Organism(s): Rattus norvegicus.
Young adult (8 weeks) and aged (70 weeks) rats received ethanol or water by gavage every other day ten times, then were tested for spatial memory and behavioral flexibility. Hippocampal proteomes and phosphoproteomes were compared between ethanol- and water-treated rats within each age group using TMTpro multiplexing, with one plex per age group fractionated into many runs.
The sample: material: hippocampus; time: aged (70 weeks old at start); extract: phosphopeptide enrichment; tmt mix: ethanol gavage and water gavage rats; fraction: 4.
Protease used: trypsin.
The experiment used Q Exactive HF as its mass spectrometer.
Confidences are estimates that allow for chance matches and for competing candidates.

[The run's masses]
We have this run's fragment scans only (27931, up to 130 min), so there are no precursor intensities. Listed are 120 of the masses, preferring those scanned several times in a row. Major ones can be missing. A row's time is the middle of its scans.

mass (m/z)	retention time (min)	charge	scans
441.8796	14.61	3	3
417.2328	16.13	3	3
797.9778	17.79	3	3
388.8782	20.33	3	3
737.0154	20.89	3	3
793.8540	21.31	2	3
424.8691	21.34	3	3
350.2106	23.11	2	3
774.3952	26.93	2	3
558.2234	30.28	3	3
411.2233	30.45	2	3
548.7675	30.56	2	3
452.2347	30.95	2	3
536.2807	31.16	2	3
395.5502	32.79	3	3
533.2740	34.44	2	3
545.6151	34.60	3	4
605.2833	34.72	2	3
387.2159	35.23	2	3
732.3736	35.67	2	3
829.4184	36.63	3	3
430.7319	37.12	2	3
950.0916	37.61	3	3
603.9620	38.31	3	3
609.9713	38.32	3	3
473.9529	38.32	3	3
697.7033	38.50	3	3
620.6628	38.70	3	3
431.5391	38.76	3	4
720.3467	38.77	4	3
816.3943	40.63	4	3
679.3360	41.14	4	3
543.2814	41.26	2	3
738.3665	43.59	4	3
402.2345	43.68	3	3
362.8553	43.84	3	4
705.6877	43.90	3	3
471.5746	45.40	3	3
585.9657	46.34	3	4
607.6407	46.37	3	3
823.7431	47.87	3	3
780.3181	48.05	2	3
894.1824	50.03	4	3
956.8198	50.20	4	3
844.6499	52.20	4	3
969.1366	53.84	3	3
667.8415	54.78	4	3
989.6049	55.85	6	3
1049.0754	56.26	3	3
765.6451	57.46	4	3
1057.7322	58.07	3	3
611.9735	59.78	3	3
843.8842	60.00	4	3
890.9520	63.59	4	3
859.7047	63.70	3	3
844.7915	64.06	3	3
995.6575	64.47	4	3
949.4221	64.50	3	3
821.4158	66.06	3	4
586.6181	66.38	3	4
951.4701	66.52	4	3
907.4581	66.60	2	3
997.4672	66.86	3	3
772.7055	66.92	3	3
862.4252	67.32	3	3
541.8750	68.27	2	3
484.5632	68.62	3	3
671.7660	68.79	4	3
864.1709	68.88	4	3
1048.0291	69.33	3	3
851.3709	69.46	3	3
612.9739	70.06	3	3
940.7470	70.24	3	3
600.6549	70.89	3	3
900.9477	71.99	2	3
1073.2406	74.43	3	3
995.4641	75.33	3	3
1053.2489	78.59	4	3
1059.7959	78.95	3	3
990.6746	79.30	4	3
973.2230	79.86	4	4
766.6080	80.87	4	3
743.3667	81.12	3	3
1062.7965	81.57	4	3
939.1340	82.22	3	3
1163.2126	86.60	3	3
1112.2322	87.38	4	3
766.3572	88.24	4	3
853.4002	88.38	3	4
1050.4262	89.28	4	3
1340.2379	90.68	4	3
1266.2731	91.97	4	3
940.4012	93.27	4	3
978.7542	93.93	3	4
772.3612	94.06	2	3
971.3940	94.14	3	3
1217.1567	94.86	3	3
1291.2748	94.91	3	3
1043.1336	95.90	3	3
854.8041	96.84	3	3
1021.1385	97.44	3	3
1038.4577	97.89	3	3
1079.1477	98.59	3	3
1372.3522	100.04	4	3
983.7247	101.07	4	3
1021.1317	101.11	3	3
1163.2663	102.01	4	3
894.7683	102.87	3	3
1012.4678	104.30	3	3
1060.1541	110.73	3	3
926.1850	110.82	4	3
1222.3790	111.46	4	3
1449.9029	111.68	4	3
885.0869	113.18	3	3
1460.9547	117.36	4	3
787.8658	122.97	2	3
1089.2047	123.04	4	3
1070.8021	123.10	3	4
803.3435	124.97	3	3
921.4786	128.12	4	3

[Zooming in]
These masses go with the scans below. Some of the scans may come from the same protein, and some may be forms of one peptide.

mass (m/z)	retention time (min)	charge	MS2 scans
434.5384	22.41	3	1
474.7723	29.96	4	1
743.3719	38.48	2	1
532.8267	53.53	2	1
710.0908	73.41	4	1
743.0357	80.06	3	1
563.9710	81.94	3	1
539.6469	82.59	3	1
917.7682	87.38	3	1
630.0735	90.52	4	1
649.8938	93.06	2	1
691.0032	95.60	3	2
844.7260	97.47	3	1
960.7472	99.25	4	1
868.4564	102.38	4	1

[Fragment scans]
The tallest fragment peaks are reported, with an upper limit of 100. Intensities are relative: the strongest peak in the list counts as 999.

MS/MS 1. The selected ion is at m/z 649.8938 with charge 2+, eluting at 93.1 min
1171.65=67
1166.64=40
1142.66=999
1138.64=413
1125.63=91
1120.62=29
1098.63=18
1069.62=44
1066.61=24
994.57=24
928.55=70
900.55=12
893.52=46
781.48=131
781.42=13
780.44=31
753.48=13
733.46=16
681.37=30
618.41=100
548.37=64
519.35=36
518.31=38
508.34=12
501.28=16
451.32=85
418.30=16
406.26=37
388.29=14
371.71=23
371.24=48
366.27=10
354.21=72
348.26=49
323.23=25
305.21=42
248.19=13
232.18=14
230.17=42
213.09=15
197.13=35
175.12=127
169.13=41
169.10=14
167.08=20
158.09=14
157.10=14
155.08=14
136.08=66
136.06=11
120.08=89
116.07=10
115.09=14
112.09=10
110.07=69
Interpreted peaks:
y1+ 175.12
b3+ 618.41
y3-H3PO4+ 371.24
y7+ 893.52
whole tag 305.21
b1+ 406.26
b2+ 519.35
y6+ 780.44
y5+ 681.37
y1-NH3+ 158.09
imm(R-NH3) 112.09
Candidates:
- (+304.21)-TIVVLT(+79.97)LR, very likely, 90%
From: Frizzled-9 (Fzd9, Q8K4C8)

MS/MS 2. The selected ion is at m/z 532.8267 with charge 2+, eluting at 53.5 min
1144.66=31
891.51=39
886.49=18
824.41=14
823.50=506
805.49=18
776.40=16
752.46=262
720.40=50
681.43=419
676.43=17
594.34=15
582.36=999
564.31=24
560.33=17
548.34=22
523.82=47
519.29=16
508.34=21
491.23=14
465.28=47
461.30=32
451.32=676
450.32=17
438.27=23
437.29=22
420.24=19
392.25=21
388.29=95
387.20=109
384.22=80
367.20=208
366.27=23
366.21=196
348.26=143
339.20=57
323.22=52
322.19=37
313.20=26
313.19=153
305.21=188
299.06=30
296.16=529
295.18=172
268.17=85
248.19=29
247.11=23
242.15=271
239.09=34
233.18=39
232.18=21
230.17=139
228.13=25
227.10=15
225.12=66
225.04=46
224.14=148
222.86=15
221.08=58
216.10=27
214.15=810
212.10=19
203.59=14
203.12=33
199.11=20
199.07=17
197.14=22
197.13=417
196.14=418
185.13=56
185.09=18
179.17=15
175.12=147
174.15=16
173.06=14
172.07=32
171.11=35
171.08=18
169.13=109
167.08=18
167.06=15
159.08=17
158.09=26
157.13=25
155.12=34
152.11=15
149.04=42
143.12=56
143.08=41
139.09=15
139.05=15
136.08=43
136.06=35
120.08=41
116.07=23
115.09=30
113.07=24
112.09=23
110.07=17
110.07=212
Interpreted peaks:
y2+ 582.36
a2+ 214.15
y1+ 451.32
b3-NH3+ 296.16
y5+ 823.50
y3+ 681.43
b2+ 242.15
y4+ 752.46
b4-NH3+ 367.20
b4-H2O+ 366.21
whole tag 305.21
b3-H2O+ 295.18
b3+ 313.19
b2-H2O+ 224.14
b4+ 384.22
b2-NH3+ 225.12
internal-IA 185.13
internal-AV-CO 143.12
p-H2O++ 523.82
b5-H2O+ 465.28
internal-AA 143.08
internal-AV 171.11
internal-AA-CO 115.09
internal-IA-CO 157.13
Candidates:
- QIAAVMK(+304.21), near certain, 98%
From: Aspartate aminotransferase, cytoplasmic (Got1, P13221)

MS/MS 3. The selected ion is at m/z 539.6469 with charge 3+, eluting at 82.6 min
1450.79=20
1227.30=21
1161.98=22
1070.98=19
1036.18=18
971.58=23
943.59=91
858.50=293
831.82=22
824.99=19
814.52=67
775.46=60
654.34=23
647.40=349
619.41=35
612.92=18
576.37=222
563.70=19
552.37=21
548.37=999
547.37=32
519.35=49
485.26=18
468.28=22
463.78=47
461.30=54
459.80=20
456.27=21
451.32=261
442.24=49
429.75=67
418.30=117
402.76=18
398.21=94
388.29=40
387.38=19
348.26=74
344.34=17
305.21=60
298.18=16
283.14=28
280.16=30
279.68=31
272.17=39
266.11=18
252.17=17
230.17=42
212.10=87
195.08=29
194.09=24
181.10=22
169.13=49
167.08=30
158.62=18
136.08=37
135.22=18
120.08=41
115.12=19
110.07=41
Interpreted peaks:
y2+ 548.37
b4+ 647.40
b6-H3PO4+ 858.50
y1+ 451.32
b3+ 576.37
b1+ 418.30
y6-H3PO4+ 943.59
b5+ 775.46
whole tag 305.21
b2+ 519.35
a4+ 619.41
b7-H3PO4+ 971.58
Candidates:
- (+304.21)-ITGAQT(+79.97)LPK(+304.21), near certain, 99%
From: Volume-regulated anion channel subunit LRRC8D (Lrrc8d, Q5U308)

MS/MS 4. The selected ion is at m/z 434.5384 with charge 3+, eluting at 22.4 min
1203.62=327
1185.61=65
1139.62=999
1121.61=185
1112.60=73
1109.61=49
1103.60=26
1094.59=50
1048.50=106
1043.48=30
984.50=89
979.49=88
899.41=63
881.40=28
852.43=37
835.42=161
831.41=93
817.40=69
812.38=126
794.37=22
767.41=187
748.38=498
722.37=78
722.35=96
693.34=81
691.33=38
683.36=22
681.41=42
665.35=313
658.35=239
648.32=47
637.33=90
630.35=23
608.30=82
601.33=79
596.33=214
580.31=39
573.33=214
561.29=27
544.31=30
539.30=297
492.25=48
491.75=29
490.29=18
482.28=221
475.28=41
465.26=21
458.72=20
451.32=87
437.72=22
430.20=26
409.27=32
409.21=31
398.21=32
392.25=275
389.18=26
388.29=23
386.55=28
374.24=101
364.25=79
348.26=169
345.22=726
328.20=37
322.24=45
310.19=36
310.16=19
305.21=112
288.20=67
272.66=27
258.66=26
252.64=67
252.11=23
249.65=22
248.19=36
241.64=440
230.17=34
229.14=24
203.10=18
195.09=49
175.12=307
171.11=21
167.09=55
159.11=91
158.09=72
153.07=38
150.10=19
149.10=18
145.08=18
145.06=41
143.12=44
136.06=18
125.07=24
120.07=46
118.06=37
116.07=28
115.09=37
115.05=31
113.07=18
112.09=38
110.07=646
Interpreted peaks:
y3+ 345.22
imm(H) 110.07
y4++ 241.64
y7-H3PO4+ 665.35
y1+ 175.12
y5+ 539.30
b1+ 392.25
y4+ 482.28
y6+ 596.33
y8-H3PO4+ 812.38
whole tag 305.21
b5-H3PO4+ 722.35
b3-H3PO4+ 608.30
a1+ 364.25
y1-NH3+ 158.09
y2+ 288.20
b2-CH4SO+ 475.28
imm(R-NH3) 112.09
y3-NH3+ 328.20
b6-H3PO4++ 430.20
internal-GGH 252.11
y4-NH3+ 465.26
b7-H3PO4++ 458.72
Candidates:
- (+304.21)-SM(+15.99)S(+79.97)GGHGLR, very likely, 95%
From: Tuberin (Tsc2, P49816)

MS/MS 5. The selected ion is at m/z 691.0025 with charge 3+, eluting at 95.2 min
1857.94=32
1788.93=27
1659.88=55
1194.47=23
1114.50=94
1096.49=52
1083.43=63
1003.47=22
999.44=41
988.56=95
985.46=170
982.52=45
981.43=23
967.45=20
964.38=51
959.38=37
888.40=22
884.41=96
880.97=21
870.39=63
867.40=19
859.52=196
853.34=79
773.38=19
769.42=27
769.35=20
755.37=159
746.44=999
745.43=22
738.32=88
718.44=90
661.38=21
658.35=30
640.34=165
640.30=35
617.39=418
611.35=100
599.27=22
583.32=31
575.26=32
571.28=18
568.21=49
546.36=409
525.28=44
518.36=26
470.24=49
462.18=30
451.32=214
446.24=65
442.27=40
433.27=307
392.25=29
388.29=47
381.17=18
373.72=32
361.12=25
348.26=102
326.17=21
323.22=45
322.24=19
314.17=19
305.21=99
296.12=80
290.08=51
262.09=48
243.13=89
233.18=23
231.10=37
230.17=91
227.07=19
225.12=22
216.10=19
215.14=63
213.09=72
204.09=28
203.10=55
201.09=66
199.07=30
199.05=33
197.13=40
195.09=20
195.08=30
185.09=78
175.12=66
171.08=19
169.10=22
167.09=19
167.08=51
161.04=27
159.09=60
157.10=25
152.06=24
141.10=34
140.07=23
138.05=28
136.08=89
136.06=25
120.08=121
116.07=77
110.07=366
Interpreted peaks:
b4+ 746.44
b3+ 617.39
b2+ 546.36
b1+ 433.27
b5+ 859.52
y9-H3PO4+ 985.46
y6-H3PO4+ 640.34
y7-H3PO4+ 755.37
whole tag 305.21
y8-H3PO4+ 884.41
b6+ 988.56
y10-H3PO4+ 1114.50
a4+ 718.44
internal-EL 243.13
y6+ 738.32
y7+ 853.34
y2-H3PO4+ 185.09
y1+ 116.07
internal-ET-H2O 213.09
internal-AE 201.09
y9+ 1083.43
internal-EL-CO 215.14
internal-ET-CO 203.10
b12+ 1659.88
y8-H2O+ 964.38
y4-H3PO4+ 470.24
y4+ 568.21
internal-ET 231.10
b14-H3PO4+ 1857.94
y5-H3PO4+ 583.32
b13+ 1788.93
a2+ 518.36
y10-H2O+ 1194.47
internal-EL-H2O 225.12
internal-LAE 314.17
Candidates:
- (+304.21)-QLAELETEDGLRES(+79.97)P, near certain, 99%
From: Myotubularin-related protein 9 (Mtmr9, A6K6G4)

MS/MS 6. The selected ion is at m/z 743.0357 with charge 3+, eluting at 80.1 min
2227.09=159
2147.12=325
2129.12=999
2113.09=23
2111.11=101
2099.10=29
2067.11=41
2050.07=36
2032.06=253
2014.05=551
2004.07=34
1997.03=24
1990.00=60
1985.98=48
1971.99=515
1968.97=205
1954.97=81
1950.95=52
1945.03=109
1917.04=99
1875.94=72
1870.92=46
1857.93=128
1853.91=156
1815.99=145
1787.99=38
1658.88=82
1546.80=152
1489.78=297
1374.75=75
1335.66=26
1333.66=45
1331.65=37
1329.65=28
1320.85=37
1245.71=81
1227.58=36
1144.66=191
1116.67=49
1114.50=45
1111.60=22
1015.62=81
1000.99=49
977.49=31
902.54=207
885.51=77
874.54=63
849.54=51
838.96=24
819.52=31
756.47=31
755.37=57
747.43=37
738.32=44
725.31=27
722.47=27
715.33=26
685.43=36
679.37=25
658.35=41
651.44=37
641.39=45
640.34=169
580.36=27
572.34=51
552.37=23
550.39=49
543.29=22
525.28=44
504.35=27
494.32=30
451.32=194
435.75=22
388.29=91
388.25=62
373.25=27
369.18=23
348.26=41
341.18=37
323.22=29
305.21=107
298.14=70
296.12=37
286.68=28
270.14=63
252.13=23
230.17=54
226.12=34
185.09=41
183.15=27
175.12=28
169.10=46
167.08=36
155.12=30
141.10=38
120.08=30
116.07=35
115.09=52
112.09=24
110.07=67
Compared with scan 5, the neutral mass is about 156.10 Da heavier. Shared peaks include that scan's y1+ and y6+. Moved by the same mass: scan 5's b4+ to 902.54 (b5+ here), b5+ to 1015.62 (b6+ here), b6+ to 1144.66 (b7+ here), b12+ to 1815.99 (b13+ here), b13+ to 1945.03 (b14+ here).
Interpreted peaks:
b15-H3PO4+ 2014.05
b10+ 1489.78
b5+ 902.54
b7+ 1144.66
y6-H3PO4+ 640.34
p+ 2227.09
b11+ 1546.80
b13+ 1815.99
b14+ 1945.03
whole tag 305.21
a14+ 1917.04
b8+ 1245.71
b6+ 1015.62
b5-NH3+ 885.51
b9+ 1374.75
a5+ 874.54
y7-H3PO4+ 755.37
b2-NH3+ 572.34
a7+ 1116.67
y10-H3PO4+ 1114.50
y6+ 738.32
y2-H3PO4+ 185.09
a13+ 1787.99
y11-H3PO4+ 1227.58
b3-NH3+ 685.43
y1+ 116.07
b4-NH3+ 756.47
b2-NH3++ 286.68
b9-NH3++ 679.37
imm(R-NH3) 112.09
Candidates:
- (+304.21)-RQLAELETEDGLRES(+79.97)P, near certain, 99%
From: Myotubularin-related protein 9 (Mtmr9, A6K6G4)

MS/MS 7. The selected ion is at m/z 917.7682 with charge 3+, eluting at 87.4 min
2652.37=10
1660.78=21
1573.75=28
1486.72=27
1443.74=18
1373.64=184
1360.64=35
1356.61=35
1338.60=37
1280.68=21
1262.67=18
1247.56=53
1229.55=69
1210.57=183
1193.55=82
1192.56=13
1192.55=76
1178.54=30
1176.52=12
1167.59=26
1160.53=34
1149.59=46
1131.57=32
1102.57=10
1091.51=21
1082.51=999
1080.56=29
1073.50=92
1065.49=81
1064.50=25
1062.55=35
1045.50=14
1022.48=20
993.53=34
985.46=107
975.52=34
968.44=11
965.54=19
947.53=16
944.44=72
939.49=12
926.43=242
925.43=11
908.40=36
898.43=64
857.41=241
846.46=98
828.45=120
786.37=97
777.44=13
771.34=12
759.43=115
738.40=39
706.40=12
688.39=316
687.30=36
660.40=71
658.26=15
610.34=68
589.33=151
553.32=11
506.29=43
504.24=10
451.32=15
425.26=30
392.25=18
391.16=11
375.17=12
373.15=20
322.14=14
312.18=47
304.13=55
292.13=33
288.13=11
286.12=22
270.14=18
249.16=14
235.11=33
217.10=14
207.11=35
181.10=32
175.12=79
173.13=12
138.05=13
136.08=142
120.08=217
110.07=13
Interpreted peaks:
y9+ 1082.51
b4-H3PO4+ 688.39
b6-H2O+ 926.43
b5+ 857.41
imm(F) 120.08
y11+ 1373.64
y10+ 1210.57
b3-H3PO4+ 589.33
imm(Y) 136.08
b5-H3PO4+ 759.43
y8+ 985.46
b6-H3PO4+ 846.46
b4+ 786.37
b7-H2O+ 1073.50
y10-NH3+ 1193.55
y9-NH3+ 1065.49
y1+ 175.12
b6+ 944.44
y5+ 610.34
y7+ 898.43
internal-SFS-H2O 304.13
b9-H2O+ 1247.56
y2+ 312.18
b2+ 506.29
y6+ 738.40
b3+ 687.30
internal-SF-CO 207.11
y11-NH3+ 1356.61
b10-H2O+ 1360.64
b8-H2O+ 1160.53
b7-H3PO4+ 993.53
internal-SF 235.11
internal-YQ 292.13
y3+ 425.26
b8+ 1178.54
b8-H3PO4+ 1080.56
y13+ 1573.75
y12+ 1486.72
b9-H3PO4+ 1167.59
y9-H2O+ 1064.50
b10-H3PO4+ 1280.68
b7+ 1091.51
y14+ 1660.78
b11-H3PO4+ 1443.74
b1+ 392.25
internal-PSC(+57.02)QGQ 658.26
internal-SFS 322.14
internal-SF-H2O 217.10
y10-H2O+ 1192.56
imm(H) 110.07
y4+ 553.32
y8-NH3+ 968.44
Candidates:
- (+304.21)-SNT(+79.97)VASFSSLYQPSC(+57.02)QGQLHR, near certain, 99%
From: Tuberin (Tsc2, P49816)

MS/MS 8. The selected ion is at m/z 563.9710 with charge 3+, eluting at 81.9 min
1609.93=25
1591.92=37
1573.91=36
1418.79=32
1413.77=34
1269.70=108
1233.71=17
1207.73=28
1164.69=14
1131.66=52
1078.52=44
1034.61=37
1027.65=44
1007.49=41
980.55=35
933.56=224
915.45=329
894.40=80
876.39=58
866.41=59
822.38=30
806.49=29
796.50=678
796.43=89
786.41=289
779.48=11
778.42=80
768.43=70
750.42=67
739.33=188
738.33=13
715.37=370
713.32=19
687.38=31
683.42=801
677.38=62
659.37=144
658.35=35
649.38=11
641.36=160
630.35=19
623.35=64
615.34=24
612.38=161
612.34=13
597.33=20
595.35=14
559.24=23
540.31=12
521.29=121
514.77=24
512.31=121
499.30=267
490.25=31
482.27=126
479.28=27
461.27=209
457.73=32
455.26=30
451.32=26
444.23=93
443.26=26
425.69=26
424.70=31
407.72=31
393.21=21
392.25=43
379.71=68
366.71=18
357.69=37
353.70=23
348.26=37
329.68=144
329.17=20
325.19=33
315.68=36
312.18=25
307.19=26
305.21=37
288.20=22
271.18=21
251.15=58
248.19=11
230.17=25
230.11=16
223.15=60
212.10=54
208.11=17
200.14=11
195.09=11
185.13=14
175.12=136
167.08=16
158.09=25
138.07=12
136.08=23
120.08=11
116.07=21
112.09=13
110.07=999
Interpreted peaks:
imm(H) 110.07
y6+ 683.42
y7+ 796.50
y4+ 499.30
y8+ 933.56
b2-H3PO4+ 461.27
b4-H2O+ 739.33
y5+ 612.38
b4-H3PO4+ 659.37
y1+ 175.12
y4-NH3+ 482.27
b5-H3PO4+ 796.43
b5+ 894.40
internal-HL-CO 223.15
a5+ 866.41
internal-HL 251.15
b5-H2O+ 876.39
internal-PN 212.10
y10+ 1131.66
b7+ 1078.52
b1+ 392.25
b6+ 1007.49
whole tag 305.21
y9+ 1034.61
b7-H3PO4+ 980.55
internal-LPN 325.19
b6-H3PO4++ 455.26
y1-NH3+ 158.09
b2+ 559.24
y2+ 288.20
y2-NH3+ 271.18
internal-LA 185.13
y5-NH3+ 595.35
imm(R-NH3) 112.09
y7-NH3+ 779.48
Candidates:
- (+304.21)-SS(+79.97)PTHLALPNIR, near certain, 98%
From: HECT-type E3 ubiquitin transferase (Hectd2, A0A0G2JYF3)

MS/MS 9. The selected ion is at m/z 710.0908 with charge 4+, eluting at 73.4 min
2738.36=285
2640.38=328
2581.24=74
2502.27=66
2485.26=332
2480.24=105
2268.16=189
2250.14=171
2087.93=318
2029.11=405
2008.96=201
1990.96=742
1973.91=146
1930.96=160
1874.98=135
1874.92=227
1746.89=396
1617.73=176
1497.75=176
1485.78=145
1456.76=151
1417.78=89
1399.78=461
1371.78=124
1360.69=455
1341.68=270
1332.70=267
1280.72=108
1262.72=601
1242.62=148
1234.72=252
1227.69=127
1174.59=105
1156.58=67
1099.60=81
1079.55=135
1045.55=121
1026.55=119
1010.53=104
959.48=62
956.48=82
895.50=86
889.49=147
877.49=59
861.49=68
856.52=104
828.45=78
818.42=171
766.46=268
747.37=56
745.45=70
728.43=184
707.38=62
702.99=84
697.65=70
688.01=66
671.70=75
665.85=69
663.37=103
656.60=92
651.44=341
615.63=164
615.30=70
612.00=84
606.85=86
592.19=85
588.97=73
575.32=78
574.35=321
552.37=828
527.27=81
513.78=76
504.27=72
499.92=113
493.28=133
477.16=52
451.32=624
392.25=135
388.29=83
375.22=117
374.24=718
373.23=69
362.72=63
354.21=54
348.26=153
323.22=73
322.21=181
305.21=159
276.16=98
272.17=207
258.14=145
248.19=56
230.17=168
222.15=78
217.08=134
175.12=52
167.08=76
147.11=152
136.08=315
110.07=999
Interpreted peaks:
imm(H) 110.07
y2+ 552.37
y1+ 451.32
b10-H3PO4+ 1262.72
b11-H3PO4+ 1399.78
b10+ 1360.69
y3+ 651.44
imm(Y) 136.08
y4+ 766.46
a10+ 1332.70
y18-H3PO4+ 2268.16
b11+ 1497.75
whole tag 305.21
y8-H3PO4+ 1242.62
b15-H3PO4+ 1973.91
internal-GSL 258.14
y7-H3PO4+ 1079.55
y4-NH3++ 375.22
b11+++ 499.92
y6+ 1010.53
y5+ 895.50
b9-H3PO4++ 575.32
b9-H2O++ 615.30
b4-H3PO4++ 362.72
y15-H3PO4++ 959.48
y5-H2O+ 877.49
Candidates:
- (+304.21)-S(+79.97)PPRPSPGSLHYS(+79.97)DEDVTK(+304.21), likely, 70%
- (+304.21)-SPPRPS(+79.97)PGSLHYS(+79.97)DEDVTK(+304.21), long shot, 25%
These differ only in where the modification sits.
From: Sidekick cell adhesion molecule 2 (Sdk2, A0A0G2K999)

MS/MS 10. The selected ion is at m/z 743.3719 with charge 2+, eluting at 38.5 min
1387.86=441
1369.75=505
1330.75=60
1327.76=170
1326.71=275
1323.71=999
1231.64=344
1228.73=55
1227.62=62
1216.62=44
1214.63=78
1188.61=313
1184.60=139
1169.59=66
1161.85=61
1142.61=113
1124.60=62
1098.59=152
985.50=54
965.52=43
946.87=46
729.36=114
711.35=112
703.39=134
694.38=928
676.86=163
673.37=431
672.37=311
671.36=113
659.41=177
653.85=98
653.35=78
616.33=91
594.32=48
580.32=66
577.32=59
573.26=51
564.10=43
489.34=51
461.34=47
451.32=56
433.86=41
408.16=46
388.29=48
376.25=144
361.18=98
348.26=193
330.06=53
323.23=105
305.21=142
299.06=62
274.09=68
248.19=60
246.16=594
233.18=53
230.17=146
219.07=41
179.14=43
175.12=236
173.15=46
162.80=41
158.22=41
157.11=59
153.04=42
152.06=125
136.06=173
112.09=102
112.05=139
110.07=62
Interpreted peaks:
p-H3PO4++ 694.38
y2+ 246.16
y1+ 175.12
a1+ 348.26
b4-H3PO4+ 659.41
b1+ 376.25
whole tag 305.21
y6+ 729.36
b8-H3PO4+ 1142.61
y6-H2O+ 711.35
imm(R-NH3) 112.09
y3+ 361.18
y1-H2O+ 157.11
b2+ 489.34
a2+ 461.34
Candidates:
- (+304.21)-ALTS(+79.97)PRDDAR, very likely, 90%
- (+304.21)-ALT(+79.97)SPRDDAR, long shot, 10%
These differ only in where the modification sits.
From: Plectin (Plec, P30427)

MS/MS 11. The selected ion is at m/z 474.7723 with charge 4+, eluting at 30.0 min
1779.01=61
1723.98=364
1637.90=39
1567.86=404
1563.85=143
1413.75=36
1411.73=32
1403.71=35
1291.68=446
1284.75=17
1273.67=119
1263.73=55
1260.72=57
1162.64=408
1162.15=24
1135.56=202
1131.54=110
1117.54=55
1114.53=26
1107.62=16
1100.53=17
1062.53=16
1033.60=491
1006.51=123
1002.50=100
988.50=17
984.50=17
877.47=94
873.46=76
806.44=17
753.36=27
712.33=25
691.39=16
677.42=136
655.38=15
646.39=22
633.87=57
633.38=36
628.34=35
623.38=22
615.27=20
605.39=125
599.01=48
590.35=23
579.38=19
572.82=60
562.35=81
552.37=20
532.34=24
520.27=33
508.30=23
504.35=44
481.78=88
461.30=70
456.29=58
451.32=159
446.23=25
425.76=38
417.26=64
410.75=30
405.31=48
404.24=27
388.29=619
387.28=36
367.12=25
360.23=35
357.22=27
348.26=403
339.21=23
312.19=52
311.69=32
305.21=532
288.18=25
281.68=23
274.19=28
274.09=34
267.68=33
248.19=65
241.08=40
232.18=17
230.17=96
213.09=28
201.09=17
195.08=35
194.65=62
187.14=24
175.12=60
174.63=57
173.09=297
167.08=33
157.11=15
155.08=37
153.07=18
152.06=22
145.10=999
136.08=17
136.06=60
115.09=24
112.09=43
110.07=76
Interpreted peaks:
a2+ 145.10
whole tag 305.21
y6+ 1033.60
y8+ 1291.68
y7+ 1162.64
y9+ 1723.98
b2+ 173.09
y1+ 451.32
y3+ 677.42
b3+ 605.39
y8-H2O+ 1273.67
y5++ 481.78
y2-H2O+ 562.35
y4++ 417.26
y7-H2O++ 572.82
y10+++ 599.01
internal-AK(+304.21) 504.35
imm(R-NH3) 112.09
b2-H2O+ 155.08
y2-H2O++ 281.68
y6-H2O++ 508.30
y3++ 339.21
internal-EA 201.09
internal-K(+304.21)EE 691.39
Candidates:
- TAK(+304.21)EEAERPEK(+304.21), near certain, 99%
From: Glucosidase 2 subunit beta (Prkcsh, F7EM53)

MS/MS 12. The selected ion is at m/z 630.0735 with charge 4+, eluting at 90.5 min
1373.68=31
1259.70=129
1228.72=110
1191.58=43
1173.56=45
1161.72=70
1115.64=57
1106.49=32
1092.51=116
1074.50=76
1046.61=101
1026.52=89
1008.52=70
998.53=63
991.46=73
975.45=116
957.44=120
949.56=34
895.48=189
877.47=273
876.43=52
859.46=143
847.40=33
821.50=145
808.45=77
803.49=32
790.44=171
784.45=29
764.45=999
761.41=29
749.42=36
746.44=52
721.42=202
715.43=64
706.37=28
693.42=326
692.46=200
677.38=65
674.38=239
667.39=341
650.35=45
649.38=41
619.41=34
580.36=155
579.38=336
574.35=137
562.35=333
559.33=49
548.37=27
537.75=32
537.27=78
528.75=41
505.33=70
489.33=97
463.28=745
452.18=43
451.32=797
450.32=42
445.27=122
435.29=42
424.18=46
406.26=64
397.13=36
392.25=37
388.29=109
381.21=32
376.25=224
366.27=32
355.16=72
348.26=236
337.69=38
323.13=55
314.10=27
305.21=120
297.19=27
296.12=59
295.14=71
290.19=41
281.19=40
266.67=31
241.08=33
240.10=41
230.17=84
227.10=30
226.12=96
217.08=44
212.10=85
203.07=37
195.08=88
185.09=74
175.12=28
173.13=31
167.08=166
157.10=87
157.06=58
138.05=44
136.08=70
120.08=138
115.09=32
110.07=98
Interpreted peaks:
y1+ 451.32
b2+ 463.28
y2+ 579.38
y2-NH3+ 562.35
b4+ 674.38
a1+ 348.26
b1+ 376.25
y3+ 692.46
y4+ 821.50
b2-H2O+ 445.27
whole tag 305.21
b8+ 1092.51
y8-H3PO4+ 1228.72
y6+ 1046.61
b8-H2O+ 1074.50
b7+ 991.46
internal-PQE 355.16
y7-H3PO4+ 1115.64
b6+ 876.43
b9-H2O+ 1173.56
b9+ 1191.58
a2+ 435.29
y2++ 290.19
y5+ 949.56
y4-H2O+ 803.49
b11-H3PO4+ 1373.68
b5+ 761.41
Candidates:
- (+304.21)-ASPNSDDTVLS(+79.97)PQELQK(+304.21), near certain, 99%
From: Armadillo repeat-containing X-linked protein 3 (Armcx3, Q5XID7)

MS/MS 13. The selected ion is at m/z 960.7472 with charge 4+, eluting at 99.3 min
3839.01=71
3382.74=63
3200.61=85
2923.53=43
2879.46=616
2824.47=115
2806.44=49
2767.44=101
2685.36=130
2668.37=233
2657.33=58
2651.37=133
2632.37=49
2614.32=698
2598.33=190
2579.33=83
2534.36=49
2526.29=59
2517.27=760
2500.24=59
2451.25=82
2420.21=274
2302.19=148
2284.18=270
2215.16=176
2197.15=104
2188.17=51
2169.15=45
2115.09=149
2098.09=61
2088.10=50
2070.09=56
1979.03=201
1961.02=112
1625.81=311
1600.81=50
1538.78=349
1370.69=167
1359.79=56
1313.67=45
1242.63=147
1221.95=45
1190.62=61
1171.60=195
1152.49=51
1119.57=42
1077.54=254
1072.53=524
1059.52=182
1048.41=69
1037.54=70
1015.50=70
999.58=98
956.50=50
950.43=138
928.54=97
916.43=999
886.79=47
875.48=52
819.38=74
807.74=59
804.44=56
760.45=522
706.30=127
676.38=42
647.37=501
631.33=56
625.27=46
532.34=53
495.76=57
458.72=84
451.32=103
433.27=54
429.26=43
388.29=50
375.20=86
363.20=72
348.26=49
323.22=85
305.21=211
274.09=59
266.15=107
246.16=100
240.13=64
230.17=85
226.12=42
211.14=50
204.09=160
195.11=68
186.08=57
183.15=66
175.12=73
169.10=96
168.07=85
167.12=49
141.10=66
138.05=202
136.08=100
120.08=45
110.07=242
Interpreted peaks:
imm(H) 110.07
whole tag 305.21
y18+ 1961.02
imm(Y) 136.08
b3++ 323.22
y1+ 175.12
y19++ 1037.54
p-NH3++++ 956.50
b22+ 2806.44
imm(F) 120.08
Candidates:
- (+304.21)-LRAAY(+79.97)HPEFPTVLTALEIDNAVVANSLIDM(+15.99)R, toss-up, 45%
- (+304.21)-DLPQGRENPMVY(+79.97)RTSTISSSALGVVMSQK(+304.21), long shot, 10%
- none of these, toss-up, 45%
From: Structural maintenance of chromosomes protein 6 (Smc6, D4AB26), if the peptide is right

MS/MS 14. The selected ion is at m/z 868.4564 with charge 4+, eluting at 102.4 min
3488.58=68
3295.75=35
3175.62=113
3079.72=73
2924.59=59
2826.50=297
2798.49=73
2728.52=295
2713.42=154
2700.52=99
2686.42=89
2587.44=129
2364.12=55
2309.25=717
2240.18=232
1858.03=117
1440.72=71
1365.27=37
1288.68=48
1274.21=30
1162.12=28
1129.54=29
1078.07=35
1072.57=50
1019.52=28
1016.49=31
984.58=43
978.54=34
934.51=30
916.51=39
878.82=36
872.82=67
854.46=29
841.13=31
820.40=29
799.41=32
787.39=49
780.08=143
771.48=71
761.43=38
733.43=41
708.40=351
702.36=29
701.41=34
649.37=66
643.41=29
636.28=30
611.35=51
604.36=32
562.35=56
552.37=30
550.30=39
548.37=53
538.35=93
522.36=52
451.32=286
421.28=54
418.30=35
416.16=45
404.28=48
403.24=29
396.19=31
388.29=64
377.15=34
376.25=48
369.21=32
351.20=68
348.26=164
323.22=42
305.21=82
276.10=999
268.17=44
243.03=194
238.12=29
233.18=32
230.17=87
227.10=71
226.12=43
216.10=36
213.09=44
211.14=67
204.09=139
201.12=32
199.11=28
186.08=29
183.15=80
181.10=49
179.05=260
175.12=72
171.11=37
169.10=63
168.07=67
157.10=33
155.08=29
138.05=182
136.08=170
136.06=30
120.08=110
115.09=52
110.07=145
Interpreted peaks:
y2+ 276.10
b15-H3PO4+ 2309.25
y1+ 179.05
imm(Y) 136.08
a1+ 348.26
imm(H) 110.07
b11+ 1858.03
imm(F) 120.08
whole tag 305.21
internal-PPLL 421.28
b9+ 1288.68
b1+ 376.25
y4-H2O+ 416.16
internal-PLG 268.17
b19-H3PO4++ 1365.27
b7+ 978.54
y3+ 377.15
internal-PLGT 369.21
b3+ 604.36
Candidates:
- (+304.21)-AEVSSSIYFHK(+304.21)PRES(+79.97)PPLLPLGTPC(+57.02), very likely, 90%
From: G-protein coupled receptor 37-like 1 (Gpr37l1, Q9QYC5)

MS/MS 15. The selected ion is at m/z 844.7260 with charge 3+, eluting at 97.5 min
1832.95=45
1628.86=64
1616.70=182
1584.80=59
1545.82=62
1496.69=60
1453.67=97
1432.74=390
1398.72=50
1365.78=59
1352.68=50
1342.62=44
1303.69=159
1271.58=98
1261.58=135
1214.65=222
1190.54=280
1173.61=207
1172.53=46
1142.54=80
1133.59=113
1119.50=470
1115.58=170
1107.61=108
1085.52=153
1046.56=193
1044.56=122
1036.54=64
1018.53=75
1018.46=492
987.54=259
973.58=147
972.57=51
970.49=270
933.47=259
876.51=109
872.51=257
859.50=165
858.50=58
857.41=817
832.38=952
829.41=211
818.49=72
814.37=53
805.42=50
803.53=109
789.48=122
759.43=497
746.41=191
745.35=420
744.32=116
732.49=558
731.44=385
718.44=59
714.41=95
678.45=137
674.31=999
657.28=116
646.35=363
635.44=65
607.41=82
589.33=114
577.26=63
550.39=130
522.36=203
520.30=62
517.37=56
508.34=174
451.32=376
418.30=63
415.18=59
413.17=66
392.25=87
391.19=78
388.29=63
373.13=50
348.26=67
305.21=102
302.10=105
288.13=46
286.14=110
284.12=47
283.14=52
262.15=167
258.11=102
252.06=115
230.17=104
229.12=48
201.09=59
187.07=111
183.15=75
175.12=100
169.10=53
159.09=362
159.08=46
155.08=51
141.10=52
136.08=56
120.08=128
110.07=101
Interpreted peaks:
y6+ 674.31
y8+ 832.38
b5+ 857.41
b5-H3PO4+ 759.43
y9+ 1018.46
y10+ 1119.50
y7+ 745.35
b4-H3PO4+ 646.35
imm(W) 159.09
y11+ 1190.54
b6+ 970.49
b7-H3PO4+ 987.54
b6-H3PO4+ 872.51
a5+ 829.41
b9-H3PO4+ 1173.61
y2+ 262.15
b7+ 1085.52
y12+ 1261.58
b8-H3PO4+ 1044.56
b4+ 744.32
y6-NH3+ 657.28
b3-H3PO4+ 589.33
internal-GE 187.07
internal-LDG 286.14
internal-DGE 302.10
whole tag 305.21
internal-GEA 258.11
y1+ 175.12
b9+ 1271.58
b1+ 392.25
b8+ 1142.54
y3+ 391.19
internal-PGEE 413.17
y5+ 577.26
b2+ 520.30
b12-H2O+ 1496.69
internal-LDGE 415.18
internal-EA 201.09
internal-AP 169.10
y8-H2O+ 814.37
internal-AP-CO 141.10
internal-PG 155.08
internal-DGEA 373.13
internal-LD 229.12
internal-PGE 284.12
internal-SA 159.08
internal-TW 288.13
y11-H2O+ 1172.53
b10+ 1342.62
Candidates:
- (+304.21)-SQS(+79.97)GILDGEAATWSAPGEESR, near certain, 99%
From: Tuberin (Tsc2, P49816)

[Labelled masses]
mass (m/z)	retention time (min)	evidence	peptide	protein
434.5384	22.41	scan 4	(+304.21)-SM(+15.99)S(+79.97)GGHGLR	Tsc2
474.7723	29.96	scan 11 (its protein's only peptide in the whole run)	TAK(+304.21)EEAERPEK(+304.21)	Prkcsh (rests on one peptide)
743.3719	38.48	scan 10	(+304.21)-ALTS(+79.97)PRDDAR (site uncertain)	Plec
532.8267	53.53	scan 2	QIAAVMK(+304.21)	Got1
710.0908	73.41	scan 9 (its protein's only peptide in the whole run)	(+304.21)-S(+79.97)PPRPSPGSLHYS(+79.97)DEDVTK(+304.21) (site uncertain)	Sdk2 (rests on one peptide)
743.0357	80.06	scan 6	(+304.21)-RQLAELETEDGLRES(+79.97)P	Mtmr9
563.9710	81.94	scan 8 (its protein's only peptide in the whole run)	(+304.21)-SS(+79.97)PTHLALPNIR	Hectd2 (rests on one peptide)
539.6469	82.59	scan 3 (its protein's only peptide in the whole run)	(+304.21)-ITGAQT(+79.97)LPK(+304.21)	Lrrc8d (rests on one peptide)
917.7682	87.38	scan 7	(+304.21)-SNT(+79.97)VASFSSLYQPSC(+57.02)QGQLHR	Tsc2
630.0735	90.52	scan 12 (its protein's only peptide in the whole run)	(+304.21)-ASPNSDDTVLS(+79.97)PQELQK(+304.21)	Armcx3 (rests on one peptide)
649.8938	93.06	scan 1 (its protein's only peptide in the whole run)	(+304.21)-TIVVLT(+79.97)LR	Fzd9 (rests on one peptide)
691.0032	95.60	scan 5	(+304.21)-QLAELETEDGLRES(+79.97)P	Mtmr9
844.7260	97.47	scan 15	(+304.21)-SQS(+79.97)GILDGEAATWSAPGEESR	Tsc2
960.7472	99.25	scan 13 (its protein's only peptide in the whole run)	(+304.21)-LRAAY(+79.97)HPEFPTVLTALEIDNAVVANSLIDM(+15.99)R (only a guess)	Smc6, if the peptide is right (rests on one peptide)
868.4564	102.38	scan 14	(+304.21)-AEVSSSIYFHK(+304.21)PRES(+79.97)PPLLPLGTPC(+57.02)	Gpr37l1

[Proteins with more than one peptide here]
- Scans 4, 7 and 15: 3 peptides of Tuberin (Tsc2, P49816). These scans cover residues 1130-1138, 1269-1289 and 1420-1440 of its 1809 residues.
- Scans 5 and 6: 2 peptides of Myotubularin-related protein 9 (Mtmr9, A6K6G4). These scans cover residues 534-549 of its 549 residues.